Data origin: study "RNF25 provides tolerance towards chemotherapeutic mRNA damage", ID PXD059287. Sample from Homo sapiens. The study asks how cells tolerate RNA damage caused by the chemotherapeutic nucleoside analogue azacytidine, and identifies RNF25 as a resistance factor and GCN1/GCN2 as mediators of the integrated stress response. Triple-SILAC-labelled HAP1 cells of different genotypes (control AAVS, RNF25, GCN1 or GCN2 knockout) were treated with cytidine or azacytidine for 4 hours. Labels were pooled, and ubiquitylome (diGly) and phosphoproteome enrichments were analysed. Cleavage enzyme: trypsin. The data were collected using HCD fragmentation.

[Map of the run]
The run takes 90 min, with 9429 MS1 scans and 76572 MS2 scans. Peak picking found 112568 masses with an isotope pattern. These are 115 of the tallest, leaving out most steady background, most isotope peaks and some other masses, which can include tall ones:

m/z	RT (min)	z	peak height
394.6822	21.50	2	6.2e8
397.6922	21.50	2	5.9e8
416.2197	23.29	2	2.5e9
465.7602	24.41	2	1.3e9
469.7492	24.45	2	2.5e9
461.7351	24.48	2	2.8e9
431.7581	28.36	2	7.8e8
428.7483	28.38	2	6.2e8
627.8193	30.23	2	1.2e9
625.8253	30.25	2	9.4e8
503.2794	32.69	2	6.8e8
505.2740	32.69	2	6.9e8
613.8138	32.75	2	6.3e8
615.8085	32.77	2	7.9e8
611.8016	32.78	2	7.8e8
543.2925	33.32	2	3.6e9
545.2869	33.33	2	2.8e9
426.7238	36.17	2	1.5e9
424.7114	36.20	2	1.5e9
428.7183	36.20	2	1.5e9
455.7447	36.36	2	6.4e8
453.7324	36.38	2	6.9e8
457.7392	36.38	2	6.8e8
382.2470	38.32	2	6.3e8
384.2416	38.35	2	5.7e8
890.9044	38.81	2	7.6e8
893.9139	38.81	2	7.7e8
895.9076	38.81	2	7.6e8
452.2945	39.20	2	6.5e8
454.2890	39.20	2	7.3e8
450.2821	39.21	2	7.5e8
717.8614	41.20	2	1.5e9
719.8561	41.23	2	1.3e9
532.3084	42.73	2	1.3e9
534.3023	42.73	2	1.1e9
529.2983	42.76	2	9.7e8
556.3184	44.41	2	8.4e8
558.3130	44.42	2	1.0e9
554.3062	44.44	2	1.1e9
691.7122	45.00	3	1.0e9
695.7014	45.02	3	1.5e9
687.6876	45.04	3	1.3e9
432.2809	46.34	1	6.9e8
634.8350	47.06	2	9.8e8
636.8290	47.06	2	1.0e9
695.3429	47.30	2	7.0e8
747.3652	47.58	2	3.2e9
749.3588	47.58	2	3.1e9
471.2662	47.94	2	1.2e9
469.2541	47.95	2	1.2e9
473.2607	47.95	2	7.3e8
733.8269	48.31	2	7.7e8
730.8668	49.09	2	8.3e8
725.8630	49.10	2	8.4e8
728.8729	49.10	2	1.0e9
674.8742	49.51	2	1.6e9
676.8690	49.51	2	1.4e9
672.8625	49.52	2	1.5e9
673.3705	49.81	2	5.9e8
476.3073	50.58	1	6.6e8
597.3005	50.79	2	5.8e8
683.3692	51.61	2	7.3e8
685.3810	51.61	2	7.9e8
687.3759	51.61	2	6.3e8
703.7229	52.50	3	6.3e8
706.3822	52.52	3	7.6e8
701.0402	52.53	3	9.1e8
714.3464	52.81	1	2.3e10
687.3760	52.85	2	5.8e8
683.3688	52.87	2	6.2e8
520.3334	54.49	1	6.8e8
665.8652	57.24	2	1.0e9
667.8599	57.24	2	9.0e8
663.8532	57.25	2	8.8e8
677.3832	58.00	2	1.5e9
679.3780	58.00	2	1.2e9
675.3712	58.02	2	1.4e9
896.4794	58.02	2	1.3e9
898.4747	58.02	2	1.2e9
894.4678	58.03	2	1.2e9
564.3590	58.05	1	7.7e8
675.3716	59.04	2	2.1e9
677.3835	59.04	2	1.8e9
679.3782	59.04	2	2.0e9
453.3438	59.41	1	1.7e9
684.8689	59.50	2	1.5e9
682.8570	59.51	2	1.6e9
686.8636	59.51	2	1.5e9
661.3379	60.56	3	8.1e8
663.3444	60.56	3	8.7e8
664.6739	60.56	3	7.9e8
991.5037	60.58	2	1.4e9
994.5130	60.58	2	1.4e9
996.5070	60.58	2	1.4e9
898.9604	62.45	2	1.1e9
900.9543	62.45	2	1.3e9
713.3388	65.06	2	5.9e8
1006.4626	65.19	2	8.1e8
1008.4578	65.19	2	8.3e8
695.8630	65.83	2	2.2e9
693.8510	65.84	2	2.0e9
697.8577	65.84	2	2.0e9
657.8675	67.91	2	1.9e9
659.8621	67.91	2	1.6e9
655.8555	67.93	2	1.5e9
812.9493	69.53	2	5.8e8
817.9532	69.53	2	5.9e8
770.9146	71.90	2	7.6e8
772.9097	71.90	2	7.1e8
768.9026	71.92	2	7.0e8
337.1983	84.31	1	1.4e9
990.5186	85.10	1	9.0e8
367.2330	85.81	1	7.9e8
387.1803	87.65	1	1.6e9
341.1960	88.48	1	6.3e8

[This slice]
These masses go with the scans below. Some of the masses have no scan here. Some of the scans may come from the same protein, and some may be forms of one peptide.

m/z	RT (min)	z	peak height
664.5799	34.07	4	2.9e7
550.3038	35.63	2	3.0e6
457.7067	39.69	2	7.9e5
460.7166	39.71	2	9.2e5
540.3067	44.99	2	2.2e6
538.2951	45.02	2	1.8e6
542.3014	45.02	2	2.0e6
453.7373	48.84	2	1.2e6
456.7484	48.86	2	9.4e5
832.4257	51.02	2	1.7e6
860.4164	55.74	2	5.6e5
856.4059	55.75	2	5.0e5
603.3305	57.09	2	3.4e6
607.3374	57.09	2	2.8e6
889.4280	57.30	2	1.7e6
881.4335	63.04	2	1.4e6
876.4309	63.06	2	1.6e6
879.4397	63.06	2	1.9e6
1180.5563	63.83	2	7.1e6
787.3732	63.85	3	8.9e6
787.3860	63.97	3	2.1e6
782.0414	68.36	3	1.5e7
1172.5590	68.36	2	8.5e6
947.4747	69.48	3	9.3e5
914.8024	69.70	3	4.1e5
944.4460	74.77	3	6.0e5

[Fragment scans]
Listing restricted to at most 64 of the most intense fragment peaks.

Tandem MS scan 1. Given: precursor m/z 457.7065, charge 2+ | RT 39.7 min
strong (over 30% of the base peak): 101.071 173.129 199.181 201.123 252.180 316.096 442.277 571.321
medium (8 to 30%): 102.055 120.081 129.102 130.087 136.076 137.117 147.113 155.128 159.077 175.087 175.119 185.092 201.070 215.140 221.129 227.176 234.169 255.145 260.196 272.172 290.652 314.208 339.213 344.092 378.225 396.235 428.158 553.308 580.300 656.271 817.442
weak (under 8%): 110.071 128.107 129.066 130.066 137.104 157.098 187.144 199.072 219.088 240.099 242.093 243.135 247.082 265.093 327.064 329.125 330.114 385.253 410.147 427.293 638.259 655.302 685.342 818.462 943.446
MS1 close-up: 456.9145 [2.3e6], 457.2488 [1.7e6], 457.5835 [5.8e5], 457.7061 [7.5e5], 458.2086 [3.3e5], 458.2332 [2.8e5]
Peptide: DC[+125.0477]EGLPR (fairly confident, 90%)
Protein: 5'-3' exoribonuclease 2 (XRN2, Q9H0D6)
Assigned peaks: 102.055 imm E, 175.119 y1, 255.145 y2-NH3, 272.172 y2, 316.096 a2, 344.092 b2, 385.253 y3, 442.277 y4, 553.308 y5-H2O, 571.321 y5

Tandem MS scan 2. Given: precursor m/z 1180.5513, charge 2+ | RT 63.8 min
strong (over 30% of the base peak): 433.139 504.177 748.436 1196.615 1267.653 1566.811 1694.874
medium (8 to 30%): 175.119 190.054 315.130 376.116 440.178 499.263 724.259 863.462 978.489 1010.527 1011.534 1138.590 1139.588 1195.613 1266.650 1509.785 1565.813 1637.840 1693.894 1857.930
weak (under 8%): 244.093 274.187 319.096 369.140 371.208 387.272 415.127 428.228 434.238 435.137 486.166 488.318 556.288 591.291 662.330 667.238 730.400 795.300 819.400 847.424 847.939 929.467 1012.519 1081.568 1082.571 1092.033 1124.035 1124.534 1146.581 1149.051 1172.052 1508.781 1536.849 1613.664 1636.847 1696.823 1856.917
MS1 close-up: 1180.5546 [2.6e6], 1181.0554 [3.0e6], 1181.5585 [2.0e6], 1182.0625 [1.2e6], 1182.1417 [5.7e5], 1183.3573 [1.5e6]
Peptide: [Acetyl]-M[Oxidation]EGGAYGAGK[GG]AGGAFDPYTLVR (confident, 99%)
Protein: Synaptogyrin-1 (SYNGR1, O43759)
Assigned peaks: 175.119 y1, 190.054 b1, 244.093 internal-EGG, 274.187 y2, 315.130 internal-EGGA, 319.096 b2, 369.140 b4-CH4SO, 376.116 b3, 387.272 y3, 415.127 b4-H2O, 428.228 internal-GAGK[GG], 433.139 b4, 440.178 b5-CH4SO, 486.166 b5-H2O, 488.318 y4, 504.177 b5, 667.238 b6, 724.259 b7, 748.436 y6, 795.300 b8, 863.462 y7, 1010.527 y8, 1011.534 y8 isotope, 1081.568 y9, 1082.571 y9 isotope, 1138.590 y10, 1139.588 y10 isotope, 1195.613 y11, 1196.615 y11 isotope, 1266.650 y12, 1267.653 y12 isotope, 1508.781 y13, 1509.785 y13 isotope, 1565.813 y14, 1636.847 y15, 1856.917 y17

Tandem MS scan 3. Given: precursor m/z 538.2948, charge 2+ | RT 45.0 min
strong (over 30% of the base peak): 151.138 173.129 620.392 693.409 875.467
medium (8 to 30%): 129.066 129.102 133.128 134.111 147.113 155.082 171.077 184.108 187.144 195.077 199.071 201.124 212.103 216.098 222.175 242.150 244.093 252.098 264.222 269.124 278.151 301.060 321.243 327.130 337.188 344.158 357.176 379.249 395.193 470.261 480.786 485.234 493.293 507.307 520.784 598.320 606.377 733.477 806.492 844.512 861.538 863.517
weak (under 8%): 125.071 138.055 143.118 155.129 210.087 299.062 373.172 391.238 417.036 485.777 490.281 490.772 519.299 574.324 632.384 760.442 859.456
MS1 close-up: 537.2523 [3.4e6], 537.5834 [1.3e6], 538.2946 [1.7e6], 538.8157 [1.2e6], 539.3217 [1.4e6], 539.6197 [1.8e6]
Peptide: TVDQIQLMK (confident, 99%)
Protein: Nuclear receptor coactivator 1 (NCOA1, Q15788)
Assigned peaks: 129.102 y1-H2O, 147.113 y1, 173.129 a2, 201.124 b2, 278.151 y2, 357.176 internal-DQI, 391.238 y3, 485.234 internal-DQIQ, 519.299 y4, 632.384 y5, 760.442 y6, 875.467 y7

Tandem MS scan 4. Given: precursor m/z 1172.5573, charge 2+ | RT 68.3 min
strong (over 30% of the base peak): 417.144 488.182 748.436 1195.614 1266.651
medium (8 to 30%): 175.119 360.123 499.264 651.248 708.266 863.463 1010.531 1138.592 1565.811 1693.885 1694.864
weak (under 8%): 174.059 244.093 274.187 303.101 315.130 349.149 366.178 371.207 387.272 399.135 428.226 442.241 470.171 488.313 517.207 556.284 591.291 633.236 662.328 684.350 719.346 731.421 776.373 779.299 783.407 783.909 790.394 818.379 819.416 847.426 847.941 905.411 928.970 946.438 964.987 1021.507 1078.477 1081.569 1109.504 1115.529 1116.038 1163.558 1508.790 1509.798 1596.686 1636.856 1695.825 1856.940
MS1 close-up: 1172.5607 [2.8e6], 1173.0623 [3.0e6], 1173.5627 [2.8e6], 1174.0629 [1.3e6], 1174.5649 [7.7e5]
Compared with scan 2, the neutral mass is about 15.99 Da lighter. The peaks in common include scan 2's y9, y10, y11, y12, y13, y14, y15 and y17. Shifted by that mass: that scan's b2 to 303.101, b3 to 360.123, b4 to 417.144, b5 to 488.182, b6 to 651.248.
Peptide: [Acetyl]-MEGGAYGAGK[GG]AGGAFDPYTLVR (confident, 99%)
Protein: Synaptogyrin-1 (SYNGR1, O43759)
Assigned peaks: 174.059 b1, 175.119 y1, 244.093 internal-EGG, 274.187 y2, 303.101 b2, 315.130 internal-EGGA, 349.149 internal-GGAY, 360.123 b3, 371.207 internal-AGK[GG], 387.272 y3, 399.135 b4-H2O, 417.144 b4, 428.226 internal-GAGK[GG], 442.241 internal-AGK[GG]A, 470.171 b5-H2O, 488.182 b5, 633.236 b6-H2O, 651.248 b6, 708.266 b7, 748.436 y6, 779.299 b8, 783.407 y14++, 783.909 y14++ isotope, 863.463 y7, 928.970 y17++, 1010.531 y8, 1021.507 y20++, 1081.569 y9, 1138.592 y10, 1163.558 parent-H2O++, 1195.614 y11, 1266.651 y12, 1508.790 y13, 1509.798 y13 isotope, 1565.811 y14, 1596.686 b16, 1636.856 y15, 1856.940 y17

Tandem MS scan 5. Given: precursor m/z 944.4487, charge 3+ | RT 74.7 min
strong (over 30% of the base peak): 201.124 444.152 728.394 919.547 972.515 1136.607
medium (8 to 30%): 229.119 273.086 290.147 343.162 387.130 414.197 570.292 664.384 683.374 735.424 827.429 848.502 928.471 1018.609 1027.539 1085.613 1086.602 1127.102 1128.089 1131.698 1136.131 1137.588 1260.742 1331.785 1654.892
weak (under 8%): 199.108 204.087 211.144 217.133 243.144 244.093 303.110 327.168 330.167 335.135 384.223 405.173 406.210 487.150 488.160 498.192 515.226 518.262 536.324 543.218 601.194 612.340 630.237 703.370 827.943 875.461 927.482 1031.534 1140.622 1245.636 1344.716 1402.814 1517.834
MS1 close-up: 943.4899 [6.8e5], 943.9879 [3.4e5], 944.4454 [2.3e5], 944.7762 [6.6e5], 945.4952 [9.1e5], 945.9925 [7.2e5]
Peptide: DINAYNC[+125.0477]EEPTEK[+114.0429]LPFPIIDDR (fairly confident, 90%)
Protein: Peroxiredoxin-6 (PRDX6, P30041)
Assigned peaks: 201.124 a2, 229.119 b2, 290.147 y2, 343.162 b3, 405.173 y3, 414.197 b4, 487.150 internal-C[+125.0477]EE, 518.262 y4, 570.292 internal-PTEK[+114.0429], 601.194 internal-NC[+125.0477]EE, 664.384 y10++, 683.374 internal-PTEK[+114.0429]L, 728.394 y6, 827.943 y13++, 875.461 y7, 972.515 y8, 1085.613 y9, 1654.892 y13

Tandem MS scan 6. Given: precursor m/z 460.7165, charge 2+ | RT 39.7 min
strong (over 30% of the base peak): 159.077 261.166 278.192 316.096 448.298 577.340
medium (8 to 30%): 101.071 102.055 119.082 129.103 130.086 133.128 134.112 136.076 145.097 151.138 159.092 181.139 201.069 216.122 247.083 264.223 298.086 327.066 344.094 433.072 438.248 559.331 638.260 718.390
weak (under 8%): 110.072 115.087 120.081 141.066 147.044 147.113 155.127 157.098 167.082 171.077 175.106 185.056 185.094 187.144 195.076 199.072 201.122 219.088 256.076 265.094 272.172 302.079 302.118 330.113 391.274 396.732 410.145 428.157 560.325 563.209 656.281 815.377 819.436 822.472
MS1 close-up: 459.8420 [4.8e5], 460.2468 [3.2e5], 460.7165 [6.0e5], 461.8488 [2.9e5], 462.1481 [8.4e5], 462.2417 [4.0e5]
Relative to scan 1, this peptide measures about 6.02 Da heavier. The peaks in common include that scan's b2. Shifted by that mass: that scan's y1 to 181.139, y2 to 278.192, y3 to 391.274, y4 to 448.298, y5 to 577.340.
Peptide: DC[+125.0477]EGLPR[+6.0201] (fairly confident, 90%)
Protein: 5'-3' exoribonuclease 2 (XRN2, Q9H0D6)
Assigned peaks: 102.055 imm E, 181.139 y1, 261.166 y2-NH3, 278.192 y2, 316.096 a2, 344.094 b2, 391.274 y3, 448.298 y4, 559.331 y5-H2O, 577.340 y5

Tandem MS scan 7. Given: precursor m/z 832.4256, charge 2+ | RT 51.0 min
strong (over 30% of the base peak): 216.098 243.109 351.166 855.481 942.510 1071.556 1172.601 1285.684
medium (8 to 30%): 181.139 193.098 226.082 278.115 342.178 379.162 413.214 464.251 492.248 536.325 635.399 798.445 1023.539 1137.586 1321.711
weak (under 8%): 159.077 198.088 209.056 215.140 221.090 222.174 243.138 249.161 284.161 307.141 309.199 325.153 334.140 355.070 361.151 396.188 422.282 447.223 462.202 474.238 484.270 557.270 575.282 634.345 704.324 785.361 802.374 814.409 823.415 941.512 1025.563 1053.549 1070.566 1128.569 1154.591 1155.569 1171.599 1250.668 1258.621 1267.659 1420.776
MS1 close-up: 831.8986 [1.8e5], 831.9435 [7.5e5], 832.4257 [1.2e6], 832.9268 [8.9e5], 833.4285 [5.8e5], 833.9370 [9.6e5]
Peptide: TGGYLTESGYVNLQR[Label:13C(6)] (confident, 99%)
Protein: 5'-3' exoribonuclease 2 (XRN2, Q9H0D6)
Assigned peaks: 159.077 b2, 181.139 y1, 198.088 b3-H2O, 215.140 internal-LT, 216.098 b3, 278.115 internal-GGY, 309.199 y2, 351.166 a4, 361.151 b4-H2O, 379.162 b4, 422.282 y3, 464.251 a5, 474.238 b5-H2O, 492.248 b5, 536.325 y4, 575.282 b6-H2O, 634.345 y11-H2O++, 635.399 y5, 704.324 b7-H2O, 823.415 parent-H2O++, 855.481 y7, 942.510 y8, 1053.549 y9-H2O, 1071.556 y9, 1154.591 y10-H2O, 1155.569 y10-NH3, 1172.601 y10, 1285.684 y11

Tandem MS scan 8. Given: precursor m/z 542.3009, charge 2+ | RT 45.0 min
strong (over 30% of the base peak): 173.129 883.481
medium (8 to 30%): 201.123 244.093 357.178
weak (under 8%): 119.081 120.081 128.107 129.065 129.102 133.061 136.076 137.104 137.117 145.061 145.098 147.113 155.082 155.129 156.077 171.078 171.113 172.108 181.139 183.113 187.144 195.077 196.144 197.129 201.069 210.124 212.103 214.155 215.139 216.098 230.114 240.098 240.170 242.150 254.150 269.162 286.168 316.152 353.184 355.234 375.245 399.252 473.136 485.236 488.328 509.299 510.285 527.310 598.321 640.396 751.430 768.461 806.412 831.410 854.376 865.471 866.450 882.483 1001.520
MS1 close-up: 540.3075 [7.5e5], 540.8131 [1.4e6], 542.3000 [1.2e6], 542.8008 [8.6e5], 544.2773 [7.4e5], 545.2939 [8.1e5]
Against scan 3, the neutral mass is about 8.01 Da heavier. Recurring here: that scan's b2. Moved by the same mass: that scan's y1 to 155.129, y2 to 286.168, y3 to 399.252, y4 to 527.310, y5 to 640.396.
Peptide: TVDQIQLMK[Label:13C(6)15N(2)] (confident, 99%)
Protein: Nuclear receptor coactivator 1 (NCOA1, Q15788)
Assigned peaks: 137.117 y1-H2O, 155.129 y1, 173.129 a2, 183.113 b2-H2O, 201.123 b2, 214.155 internal-QI-CO, 216.098 internal-DQ-CO, 242.150 internal-QI, 244.093 internal-DQ, 286.168 y2, 316.152 b3, 355.234 internal-IQL, 357.178 internal-DQI, 399.252 y3, 485.236 internal-DQIQ, 509.299 y4-H2O, 510.285 y4-NH3, 527.310 y4, 640.396 y5, 751.430 y6-NH3, 768.461 y6, 865.471 y7-H2O, 866.450 y7-NH3, 883.481 y7

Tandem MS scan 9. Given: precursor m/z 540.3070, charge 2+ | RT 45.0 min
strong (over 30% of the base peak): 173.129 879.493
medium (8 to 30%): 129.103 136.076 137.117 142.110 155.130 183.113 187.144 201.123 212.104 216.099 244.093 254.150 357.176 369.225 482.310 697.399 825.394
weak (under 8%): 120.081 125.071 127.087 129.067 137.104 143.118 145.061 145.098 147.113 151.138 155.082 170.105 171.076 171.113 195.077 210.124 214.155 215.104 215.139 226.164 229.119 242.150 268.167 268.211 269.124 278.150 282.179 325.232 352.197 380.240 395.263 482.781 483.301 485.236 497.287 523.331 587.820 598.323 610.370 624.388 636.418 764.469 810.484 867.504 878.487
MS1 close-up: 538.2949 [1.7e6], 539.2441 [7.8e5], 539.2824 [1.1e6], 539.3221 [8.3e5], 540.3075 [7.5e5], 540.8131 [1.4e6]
Against scan 3, the neutral mass is about 4.02 Da heavier. Shared peaks include that scan's b2. Moved by the same mass: scan 3's y1 to 151.138, y2 to 282.179, y3 to 395.263, y4 to 523.331, y6 to 764.469.
Peptide: TVDQIQLMK[Label:2H(4)] (confident, 99%)
Protein: Nuclear receptor coactivator 1 (NCOA1, Q15788)
Assigned peaks: 151.138 y1, 173.129 a2, 183.113 b2-H2O, 201.123 b2, 282.179 y2, 357.176 internal-DQI, 395.263 y3, 485.236 internal-DQIQ, 523.331 y4, 764.469 y6, 879.493 y7

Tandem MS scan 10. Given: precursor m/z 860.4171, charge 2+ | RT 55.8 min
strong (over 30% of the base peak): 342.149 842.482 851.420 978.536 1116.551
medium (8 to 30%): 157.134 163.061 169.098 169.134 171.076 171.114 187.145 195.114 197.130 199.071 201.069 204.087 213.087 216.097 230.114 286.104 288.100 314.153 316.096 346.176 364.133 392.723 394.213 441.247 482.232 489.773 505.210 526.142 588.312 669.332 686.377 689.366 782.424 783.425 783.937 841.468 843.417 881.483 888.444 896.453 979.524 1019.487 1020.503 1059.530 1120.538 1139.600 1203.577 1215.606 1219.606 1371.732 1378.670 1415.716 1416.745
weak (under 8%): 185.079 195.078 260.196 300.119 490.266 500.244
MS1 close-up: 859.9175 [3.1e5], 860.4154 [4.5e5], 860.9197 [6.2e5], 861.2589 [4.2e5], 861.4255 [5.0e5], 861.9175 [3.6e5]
Peptide: LC[+125.0477]YVGYNIEQEQK[+8.0142] (leaning, 80%); alternatively other (doubtful, 20%)
Protein: Actin-related protein 2 (ACTR2, P61160), if the peptide is right
Assigned peaks: 314.153 a2, 342.149 b2, 394.213 y3-H2O, 505.210 b3, 669.332 y5, 782.424 y6, 851.420 parent-H2O++, 896.453 y7, 1059.530 y8, 1116.551 y9, 1215.606 y10, 1378.670 y11

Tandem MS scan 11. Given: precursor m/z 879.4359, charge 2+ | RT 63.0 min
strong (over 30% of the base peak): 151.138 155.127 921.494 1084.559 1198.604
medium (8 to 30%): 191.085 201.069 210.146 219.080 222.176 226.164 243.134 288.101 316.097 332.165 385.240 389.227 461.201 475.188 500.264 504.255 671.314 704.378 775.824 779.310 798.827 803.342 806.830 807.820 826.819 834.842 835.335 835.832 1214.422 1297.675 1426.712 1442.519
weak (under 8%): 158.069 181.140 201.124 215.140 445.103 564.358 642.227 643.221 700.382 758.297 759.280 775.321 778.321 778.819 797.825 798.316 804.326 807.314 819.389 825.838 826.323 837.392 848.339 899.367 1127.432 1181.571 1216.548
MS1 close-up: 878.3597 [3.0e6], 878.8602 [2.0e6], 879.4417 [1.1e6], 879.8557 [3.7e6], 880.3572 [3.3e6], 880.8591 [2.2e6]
Peptide: SMLEVNYPMENGIVR[Label:13C(6)] (confident, 99%)
Protein: Actin-related protein 2 (ACTR2, P61160)
Assigned peaks: 181.140 y1, 191.085 a2, 201.069 b2-H2O, 219.080 b2, 332.165 b3, 564.358 y5, 921.494 y8, 1084.559 y9, 1181.571 y10-NH3, 1198.604 y10, 1297.675 y11, 1426.712 y12

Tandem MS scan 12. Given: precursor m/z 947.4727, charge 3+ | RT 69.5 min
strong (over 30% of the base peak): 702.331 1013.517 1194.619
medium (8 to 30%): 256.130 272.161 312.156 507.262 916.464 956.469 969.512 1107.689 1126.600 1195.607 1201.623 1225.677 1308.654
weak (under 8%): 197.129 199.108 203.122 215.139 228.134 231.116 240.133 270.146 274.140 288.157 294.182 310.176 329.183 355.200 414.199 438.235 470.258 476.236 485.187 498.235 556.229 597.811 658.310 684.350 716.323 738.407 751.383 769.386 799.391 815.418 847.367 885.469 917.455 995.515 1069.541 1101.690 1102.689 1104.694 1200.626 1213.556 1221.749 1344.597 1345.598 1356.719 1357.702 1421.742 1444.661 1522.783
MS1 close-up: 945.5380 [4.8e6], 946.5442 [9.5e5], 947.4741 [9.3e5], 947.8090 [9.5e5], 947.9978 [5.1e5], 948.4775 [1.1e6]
Peptide: VATPVDWK[GG]DGDSVMVLPTIPEEEAK (fairly confident, 90%)
Protein: Peroxiredoxin-6 (PRDX6, P30041)
Assigned peaks: 197.129 internal-PV, 199.108 internal-TP, 203.122 internal-VM-CO, 215.139 internal-TI, 231.116 internal-VM, 270.146 internal-ATP, 272.161 b3, 312.156 internal-PVD, 329.183 y3-H2O, 476.236 y4, 485.187 internal-PEEE, 498.235 internal-PVDW, 507.262 y9++, 556.229 internal-PEEEA, 702.331 y6, 751.383 b7-H2O, 769.386 b7, 815.418 y7, 916.464 y8, 995.515 y9-H2O, 1013.517 y9, 1126.600 y10, 1225.677 y11, 1356.719 y12

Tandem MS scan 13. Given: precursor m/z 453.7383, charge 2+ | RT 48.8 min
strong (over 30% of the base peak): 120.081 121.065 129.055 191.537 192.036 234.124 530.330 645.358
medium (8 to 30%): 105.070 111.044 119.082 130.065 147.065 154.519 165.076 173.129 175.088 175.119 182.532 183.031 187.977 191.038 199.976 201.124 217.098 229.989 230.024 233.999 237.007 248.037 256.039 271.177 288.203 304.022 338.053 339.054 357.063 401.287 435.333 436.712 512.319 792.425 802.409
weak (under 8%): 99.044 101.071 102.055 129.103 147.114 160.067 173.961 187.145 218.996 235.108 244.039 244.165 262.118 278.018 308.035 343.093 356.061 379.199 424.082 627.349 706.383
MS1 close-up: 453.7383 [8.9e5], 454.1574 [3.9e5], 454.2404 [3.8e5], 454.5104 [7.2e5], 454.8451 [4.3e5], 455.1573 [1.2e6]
Peptide: NFDEILR (confident, 99%)
Protein: Peroxiredoxin-6 (PRDX6, P30041)
Assigned peaks: 102.055 imm E, 120.081 imm F, 175.119 y1, 234.124 a2, 262.118 b2, 271.177 y2-NH3, 288.203 y2, 401.287 y3, 512.319 y4-H2O, 530.330 y4, 627.349 y5-H2O, 645.358 y5, 792.425 y6

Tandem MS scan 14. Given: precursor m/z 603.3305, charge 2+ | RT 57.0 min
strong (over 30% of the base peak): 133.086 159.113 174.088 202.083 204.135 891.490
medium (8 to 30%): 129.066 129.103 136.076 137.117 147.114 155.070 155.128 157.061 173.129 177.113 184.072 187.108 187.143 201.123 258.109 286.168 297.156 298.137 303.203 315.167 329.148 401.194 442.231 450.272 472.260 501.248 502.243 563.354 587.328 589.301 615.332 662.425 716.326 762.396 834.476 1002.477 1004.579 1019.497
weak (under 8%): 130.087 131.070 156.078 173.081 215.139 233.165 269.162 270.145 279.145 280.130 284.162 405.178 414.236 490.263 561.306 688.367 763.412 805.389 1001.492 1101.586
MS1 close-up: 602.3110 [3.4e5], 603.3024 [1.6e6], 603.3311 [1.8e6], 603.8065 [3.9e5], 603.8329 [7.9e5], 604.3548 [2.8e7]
Peptide: NSLGGDVLFVGK (confident, 99%)
Protein: 5'-3' exoribonuclease 2 (XRN2, Q9H0D6)
Assigned peaks: 129.103 y1-H2O, 130.087 y1-NH3, 147.114 y1, 174.088 a2, 184.072 b2-H2O, 187.108 y2-NH3, 202.083 b2, 204.135 y2, 297.156 b3-H2O, 298.137 b3-NH3, 303.203 y3, 315.167 b3, 329.148 internal-GGDV, 450.272 y4, 563.354 y5, 662.425 y6, 834.476 y8, 891.490 y9, 1004.579 y10

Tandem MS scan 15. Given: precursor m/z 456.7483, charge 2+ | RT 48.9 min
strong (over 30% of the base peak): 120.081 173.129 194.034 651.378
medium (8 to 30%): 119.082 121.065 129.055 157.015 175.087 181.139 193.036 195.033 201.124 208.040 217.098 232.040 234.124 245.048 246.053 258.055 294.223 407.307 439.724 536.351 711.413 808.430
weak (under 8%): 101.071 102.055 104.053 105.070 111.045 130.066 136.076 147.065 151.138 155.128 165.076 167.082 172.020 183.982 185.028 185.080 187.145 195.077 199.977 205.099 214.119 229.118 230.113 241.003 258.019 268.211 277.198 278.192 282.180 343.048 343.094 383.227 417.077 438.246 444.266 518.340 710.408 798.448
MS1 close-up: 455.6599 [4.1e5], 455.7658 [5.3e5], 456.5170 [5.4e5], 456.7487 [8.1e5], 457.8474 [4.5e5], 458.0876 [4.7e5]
Relative to scan 13, the neutral mass is about 6.02 Da heavier. Moved by the same mass: that scan's y1 to 181.139, y2 to 294.223, y3 to 407.307, y4 to 536.351, y5 to 651.378.
Peptide: NFDEILR[Label:13C(6)] (confident, 99%)
Protein: Peroxiredoxin-6 (PRDX6, P30041)
Assigned peaks: 102.055 imm E, 120.081 imm F, 181.139 y1, 234.124 a2, 277.198 y2-NH3, 294.223 y2, 407.307 y3, 518.340 y4-H2O, 536.351 y4, 651.378 y5, 798.448 y6

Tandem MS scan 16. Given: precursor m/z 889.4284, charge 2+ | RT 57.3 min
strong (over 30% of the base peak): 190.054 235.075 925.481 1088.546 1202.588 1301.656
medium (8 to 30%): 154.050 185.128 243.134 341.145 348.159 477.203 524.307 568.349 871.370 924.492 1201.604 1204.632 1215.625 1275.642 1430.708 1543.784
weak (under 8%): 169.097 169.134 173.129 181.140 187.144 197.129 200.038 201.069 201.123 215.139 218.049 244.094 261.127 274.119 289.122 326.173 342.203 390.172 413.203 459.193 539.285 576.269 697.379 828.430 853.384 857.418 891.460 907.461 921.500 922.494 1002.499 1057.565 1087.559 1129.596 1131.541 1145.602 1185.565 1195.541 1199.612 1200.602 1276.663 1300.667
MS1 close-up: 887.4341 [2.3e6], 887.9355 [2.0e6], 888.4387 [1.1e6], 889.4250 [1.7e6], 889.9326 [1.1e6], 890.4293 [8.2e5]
Peptide: SM[Oxidation]LEVNYPMENGIVR[Label:13C(6)15N(4)] (confident, 99%)
Protein: Actin-related protein 2 (ACTR2, P61160)
Assigned peaks: 185.128 y1, 215.139 internal-LE-CO, 235.075 b2, 243.134 internal-LE, 244.094 internal-EN, 261.127 internal-M[Oxidation]L, 342.203 internal-LEV, 348.159 b3, 390.172 internal-M[Oxidation]LE, 413.203 b4-CH4SO, 459.193 b4-H2O, 477.203 b4, 568.349 y5, 576.269 b5, 828.430 y7, 853.384 b7, 925.481 y8, 1088.546 y9, 1185.565 y10-NH3, 1202.588 y10, 1301.656 y11, 1430.708 y12, 1543.784 y13

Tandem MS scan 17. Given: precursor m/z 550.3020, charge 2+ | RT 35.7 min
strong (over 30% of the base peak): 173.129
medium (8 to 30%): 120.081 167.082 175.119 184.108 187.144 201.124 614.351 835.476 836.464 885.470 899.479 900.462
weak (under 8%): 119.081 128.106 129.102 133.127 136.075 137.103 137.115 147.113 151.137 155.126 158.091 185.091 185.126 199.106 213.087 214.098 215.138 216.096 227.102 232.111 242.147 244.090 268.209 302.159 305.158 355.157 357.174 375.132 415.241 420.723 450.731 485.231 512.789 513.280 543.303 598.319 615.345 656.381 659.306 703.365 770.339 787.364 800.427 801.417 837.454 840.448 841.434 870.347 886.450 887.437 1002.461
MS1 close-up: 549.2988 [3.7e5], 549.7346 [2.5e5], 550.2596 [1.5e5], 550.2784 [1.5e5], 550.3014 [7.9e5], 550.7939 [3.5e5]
Relative to scan 8, the neutral mass is about 16.00 Da heavier. The peaks in common include that scan's b2 and y1. Moved by the same mass: scan 8's y4 to 543.303, y7 to 899.479.
Peptide: TVDQIQLM[Oxidation]K[Label:13C(6)15N(2)] (leaning, 70%); alternatively other (doubtful, 30%)
Protein: Nuclear receptor coactivator 1 (NCOA1, Q15788), if the peptide is right
Assigned peaks: 137.115 y1-H2O, 155.126 y1, 173.129 a2, 201.124 b2, 302.159 y2, 357.174 internal-DQI, 415.241 y3, 485.231 internal-DQIQ, 543.303 y4, 656.381 y5, 899.479 y7

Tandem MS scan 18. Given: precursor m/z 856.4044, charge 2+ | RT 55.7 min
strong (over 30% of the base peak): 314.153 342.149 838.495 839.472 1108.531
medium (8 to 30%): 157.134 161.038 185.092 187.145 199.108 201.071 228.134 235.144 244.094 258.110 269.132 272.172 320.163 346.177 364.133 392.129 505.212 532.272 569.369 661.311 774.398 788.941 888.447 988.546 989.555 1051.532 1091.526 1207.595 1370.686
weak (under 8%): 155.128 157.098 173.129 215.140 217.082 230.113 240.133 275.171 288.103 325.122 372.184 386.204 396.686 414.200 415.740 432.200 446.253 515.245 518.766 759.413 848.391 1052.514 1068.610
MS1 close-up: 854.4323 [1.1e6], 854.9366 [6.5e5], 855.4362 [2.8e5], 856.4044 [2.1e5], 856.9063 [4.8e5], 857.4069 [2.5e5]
Peptide: LC[+125.0477]YVGYNIEQEQK (fairly confident, 90%)
Protein: Actin-related protein 2 (ACTR2, P61160)
Assigned peaks: 275.171 y2, 314.153 a2, 320.163 internal-YVG, 342.149 b2, 386.204 y3-H2O, 505.212 b3, 515.245 y4-NH3, 532.272 y4, 661.311 b5, 774.398 y6, 888.447 y7, 1108.531 y9, 1207.595 y10

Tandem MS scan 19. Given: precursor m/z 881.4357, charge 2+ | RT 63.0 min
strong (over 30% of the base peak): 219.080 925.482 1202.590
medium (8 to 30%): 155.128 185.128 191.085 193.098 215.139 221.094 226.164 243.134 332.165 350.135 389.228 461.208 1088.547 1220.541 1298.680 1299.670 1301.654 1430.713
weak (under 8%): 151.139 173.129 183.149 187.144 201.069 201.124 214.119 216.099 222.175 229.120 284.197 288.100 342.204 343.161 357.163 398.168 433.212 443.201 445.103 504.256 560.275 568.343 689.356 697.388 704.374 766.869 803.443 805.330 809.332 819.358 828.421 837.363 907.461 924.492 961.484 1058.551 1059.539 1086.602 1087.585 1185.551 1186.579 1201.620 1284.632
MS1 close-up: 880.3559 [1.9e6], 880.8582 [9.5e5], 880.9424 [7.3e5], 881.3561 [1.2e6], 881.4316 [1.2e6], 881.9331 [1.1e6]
Relative to scan 16, this peptide measures about 15.99 Da lighter. Recurring here: scan 16's y1, y5, y7, y8, y9, y10, y11 and y12. Shifted by that mass: scan 16's b3 to 332.165, b4 to 461.208, b5 to 560.275.
Peptide: SMLEVNYPMENGIVR[Label:13C(6)15N(4)] (confident, 99%)
Protein: Actin-related protein 2 (ACTR2, P61160)
Assigned peaks: 185.128 y1, 191.085 a2, 201.069 b2-H2O, 201.124 internal-EV-CO, 214.119 internal-VN, 215.139 internal-LE-CO, 219.080 b2, 229.120 internal-EV, 243.134 internal-LE, 284.197 y2, 332.165 b3, 342.204 internal-LEV, 343.161 internal-EVN, 433.212 a4, 443.201 b4-H2O, 461.208 b4, 560.275 b5, 568.343 y5, 697.388 y6, 828.421 y7, 907.461 y8-H2O, 925.482 y8, 1088.547 y9, 1185.551 y10-NH3, 1202.590 y10, 1284.632 y11-NH3, 1301.654 y11, 1430.713 y12

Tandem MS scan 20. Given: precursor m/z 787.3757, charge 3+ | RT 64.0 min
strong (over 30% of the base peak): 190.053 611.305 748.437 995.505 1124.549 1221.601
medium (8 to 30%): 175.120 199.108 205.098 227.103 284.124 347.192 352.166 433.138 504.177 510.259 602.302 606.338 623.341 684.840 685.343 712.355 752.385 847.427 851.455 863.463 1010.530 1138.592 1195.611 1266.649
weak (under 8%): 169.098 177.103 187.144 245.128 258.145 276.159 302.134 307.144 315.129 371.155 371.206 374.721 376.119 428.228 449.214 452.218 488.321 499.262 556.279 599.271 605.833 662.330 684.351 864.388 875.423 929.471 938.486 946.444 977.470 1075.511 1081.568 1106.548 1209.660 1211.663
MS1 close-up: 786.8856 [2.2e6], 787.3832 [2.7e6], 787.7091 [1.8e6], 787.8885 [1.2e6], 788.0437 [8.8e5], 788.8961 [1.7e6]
Same neutral mass as scan 2, in a different charge state and at about the same time. The peaks in common include that scan's y4, y6, y7, y8, y9, y10, y11 and y12.
Peptide: [Acetyl]-M[Oxidation]EGGAYGAGK[GG]AGGAFDPYTLVR (confident, 99%)
Protein: Synaptogyrin-1 (SYNGR1, O43759)
Assigned peaks: 175.120 y1, 190.053 b1, 315.129 internal-EGGA, 371.206 internal-AGK[GG], 374.721 y6++, 376.119 b3, 428.228 internal-GAGK[GG], 433.138 b4, 488.321 y4, 504.177 b5, 662.330 y19+++, 748.437 y6, 863.463 y7, 1010.530 y8, 1081.568 y9, 1138.592 y10, 1195.611 y11, 1266.649 y12
Apparently also in the isolation window: FGFPEGSVELYAEK, 2+, precursor 786.88. Ions: 205.098 b2, 347.192 y3, 352.166 b3, 510.259 y4, 623.341 y5, 752.385 y6, 851.455 y7, 938.486 y8, 995.505 y9, 1124.549 y10, 1221.601 y11

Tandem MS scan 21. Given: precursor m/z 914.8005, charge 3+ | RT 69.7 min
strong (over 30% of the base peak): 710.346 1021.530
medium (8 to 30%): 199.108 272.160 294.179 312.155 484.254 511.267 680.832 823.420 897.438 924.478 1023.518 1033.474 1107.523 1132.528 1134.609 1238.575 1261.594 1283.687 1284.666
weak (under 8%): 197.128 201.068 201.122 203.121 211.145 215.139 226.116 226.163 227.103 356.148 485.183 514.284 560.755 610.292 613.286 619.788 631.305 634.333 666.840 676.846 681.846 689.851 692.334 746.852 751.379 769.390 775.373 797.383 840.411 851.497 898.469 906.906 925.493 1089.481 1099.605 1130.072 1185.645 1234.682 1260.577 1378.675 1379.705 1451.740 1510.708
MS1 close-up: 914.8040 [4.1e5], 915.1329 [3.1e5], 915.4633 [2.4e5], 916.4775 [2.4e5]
Peptide: VATPVDWK[Label:13C(6)15N(2)]DGDSVMVLPTIPEEEAK[Label:13C(6)15N(2)] (fairly confident, 90%)
Protein: Peroxiredoxin-6 (PRDX6, P30041)
Assigned peaks: 197.128 internal-PV, 199.108 internal-TP, 211.145 internal-LP, 215.139 internal-TI, 226.163 y2, 227.103 internal-PE, 272.160 b3, 312.155 internal-PVD, 356.148 internal-PEE, 484.254 y4, 511.267 y9++, 613.286 y5, 631.305 b12-H2O++, 680.832 b13-H2O++, 689.851 b13++, 692.334 y6-H2O, 710.346 y6, 746.852 b14-NH3++, 751.379 b7-H2O, 769.390 b7, 823.420 y7, 924.478 y8, 1021.530 y9, 1130.072 b21++, 1134.609 y10, 1261.594 b12-H2O, 1378.675 b13

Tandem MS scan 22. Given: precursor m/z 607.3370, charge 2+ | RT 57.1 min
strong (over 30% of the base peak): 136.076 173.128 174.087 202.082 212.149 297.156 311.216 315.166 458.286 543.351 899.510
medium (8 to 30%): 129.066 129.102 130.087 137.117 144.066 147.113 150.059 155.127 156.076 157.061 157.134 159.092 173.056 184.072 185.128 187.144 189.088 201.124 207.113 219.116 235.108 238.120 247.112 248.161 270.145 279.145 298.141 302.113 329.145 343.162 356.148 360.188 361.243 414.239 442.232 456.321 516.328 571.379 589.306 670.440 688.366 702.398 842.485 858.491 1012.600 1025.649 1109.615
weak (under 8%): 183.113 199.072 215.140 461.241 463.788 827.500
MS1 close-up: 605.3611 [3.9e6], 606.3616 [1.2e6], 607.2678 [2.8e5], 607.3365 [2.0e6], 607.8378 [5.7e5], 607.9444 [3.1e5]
Compared with scan 14, the neutral mass is about 8.01 Da heavier. The peaks in common include that scan's b2 and b3. Moved by the same mass: scan 14's y1 to 155.127, y2 to 212.149, y3 to 311.216, y4 to 458.286, y6 to 670.440.
Peptide: NSLGGDVLFVGK[Label:13C(6)15N(2)] (confident, 99%)
Protein: 5'-3' exoribonuclease 2 (XRN2, Q9H0D6)
Assigned peaks: 137.117 y1-H2O, 155.127 y1, 173.056 internal-GD, 173.128 internal-SL-CO, 174.087 a2, 183.113 internal-SL-H2O, 184.072 b2-H2O, 201.124 internal-SL, 202.082 b2, 212.149 y2, 297.156 b3-H2O, 298.141 b3-NH3, 311.216 y3, 315.166 b3, 329.145 internal-GGDV, 343.162 internal-LGGD, 458.286 y4, 670.440 y6, 842.485 y8, 899.510 y9, 1012.600 y10

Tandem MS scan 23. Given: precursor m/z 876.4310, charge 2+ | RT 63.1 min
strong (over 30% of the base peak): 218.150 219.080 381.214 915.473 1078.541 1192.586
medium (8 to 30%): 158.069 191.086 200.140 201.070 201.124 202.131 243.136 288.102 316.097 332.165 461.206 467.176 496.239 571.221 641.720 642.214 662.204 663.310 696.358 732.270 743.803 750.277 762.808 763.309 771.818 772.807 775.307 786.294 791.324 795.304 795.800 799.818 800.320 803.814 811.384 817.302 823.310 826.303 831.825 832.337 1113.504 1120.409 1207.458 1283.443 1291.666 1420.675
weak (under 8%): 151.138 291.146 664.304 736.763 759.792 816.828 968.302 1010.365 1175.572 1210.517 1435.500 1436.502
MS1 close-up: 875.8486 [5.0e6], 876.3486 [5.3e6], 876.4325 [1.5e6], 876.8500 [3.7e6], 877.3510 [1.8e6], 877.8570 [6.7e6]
Compared with scan 11, this peptide measures about 6.01 Da lighter. The peaks in common include that scan's b2 and b3. Moved by the same mass: that scan's y8 to 915.473, y9 to 1078.541, y10 to 1192.586, y11 to 1291.666, y12 to 1420.675.
Peptide: SMLEVNYPMENGIVR (fairly confident, 90%)
Protein: Actin-related protein 2 (ACTR2, P61160)
Assigned peaks: 191.086 a2, 201.070 b2-H2O, 219.080 b2, 332.165 b3, 461.206 b4, 915.473 y8, 1078.541 y9, 1175.572 y10-NH3, 1192.586 y10, 1291.666 y11, 1420.675 y12

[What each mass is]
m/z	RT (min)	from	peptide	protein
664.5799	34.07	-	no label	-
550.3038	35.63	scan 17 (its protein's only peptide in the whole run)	TVDQIQLM[Oxidation]K[Label:13C(6)15N(2)] (uncertain)	NCOA1, if the peptide is right (rests on one peptide)
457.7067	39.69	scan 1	DC[+125.0477]EGLPR	XRN2
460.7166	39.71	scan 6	DC[+125.0477]EGLPR[+6.0201]	XRN2
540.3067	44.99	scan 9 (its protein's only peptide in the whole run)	TVDQIQLMK[Label:2H(4)]	NCOA1 (rests on one peptide)
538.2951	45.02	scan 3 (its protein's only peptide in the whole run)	TVDQIQLMK	NCOA1 (rests on one peptide)
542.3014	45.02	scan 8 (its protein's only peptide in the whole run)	TVDQIQLMK[Label:13C(6)15N(2)]	NCOA1 (rests on one peptide)
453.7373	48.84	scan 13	NFDEILR	PRDX6
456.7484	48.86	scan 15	NFDEILR[Label:13C(6)]	PRDX6
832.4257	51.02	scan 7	TGGYLTESGYVNLQR[Label:13C(6)]	XRN2
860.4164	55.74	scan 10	LC[+125.0477]YVGYNIEQEQK[+8.0142] (uncertain)	ACTR2, if the peptide is right
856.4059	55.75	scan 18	LC[+125.0477]YVGYNIEQEQK	ACTR2
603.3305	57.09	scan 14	NSLGGDVLFVGK	XRN2
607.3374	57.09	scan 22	NSLGGDVLFVGK[Label:13C(6)15N(2)]	XRN2
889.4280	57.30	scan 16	SM[Oxidation]LEVNYPMENGIVR[Label:13C(6)15N(4)]	ACTR2
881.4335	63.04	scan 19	SMLEVNYPMENGIVR[Label:13C(6)15N(4)]	ACTR2
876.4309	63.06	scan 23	SMLEVNYPMENGIVR	ACTR2
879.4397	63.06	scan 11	SMLEVNYPMENGIVR[Label:13C(6)]	ACTR2
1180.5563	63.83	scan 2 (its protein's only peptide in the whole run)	[Acetyl]-M[Oxidation]EGGAYGAGK[GG]AGGAFDPYTLVR	SYNGR1 (rests on one peptide)
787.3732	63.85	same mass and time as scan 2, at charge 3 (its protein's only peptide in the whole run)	[Acetyl]-M[Oxidation]EGGAYGAGK[GG]AGGAFDPYTLVR	SYNGR1 (rests on one peptide)
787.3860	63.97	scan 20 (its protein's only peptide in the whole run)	[Acetyl]-M[Oxidation]EGGAYGAGK[GG]AGGAFDPYTLVR	SYNGR1 (rests on one peptide)
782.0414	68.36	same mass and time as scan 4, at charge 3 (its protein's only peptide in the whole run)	[Acetyl]-MEGGAYGAGK[GG]AGGAFDPYTLVR	SYNGR1 (rests on one peptide)
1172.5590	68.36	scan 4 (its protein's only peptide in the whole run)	[Acetyl]-MEGGAYGAGK[GG]AGGAFDPYTLVR	SYNGR1 (rests on one peptide)
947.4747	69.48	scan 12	VATPVDWK[GG]DGDSVMVLPTIPEEEAK	PRDX6
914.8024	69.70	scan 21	VATPVDWK[Label:13C(6)15N(2)]DGDSVMVLPTIPEEEAK[Label:13C(6)15N(2)]	PRDX6
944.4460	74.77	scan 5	DINAYNC[+125.0477]EEPTEK[+114.0429]LPFPIIDDR	PRDX6

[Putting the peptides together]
- Scans 1, 6, 7, 14 and 22: 3 peptides of 5'-3' exoribonuclease 2 (XRN2, Q9H0D6). These scans cover residues 275-281, 374-388 and 677-688 of its 950 residues.
- Scans 5, 12, 13, 15 and 21: 3 peptides of Peroxiredoxin-6 (PRDX6, P30041). These scans cover residues 85-106, 156-162 and 175-199 of its 224 residues.
- Scans 11, 16, 18, 19 and 23: 2 peptides of Actin-related protein 2 (ACTR2, P61160). These scans cover residues 66-80 and 220-232 of its 394 residues. Scan 10 may belong here too.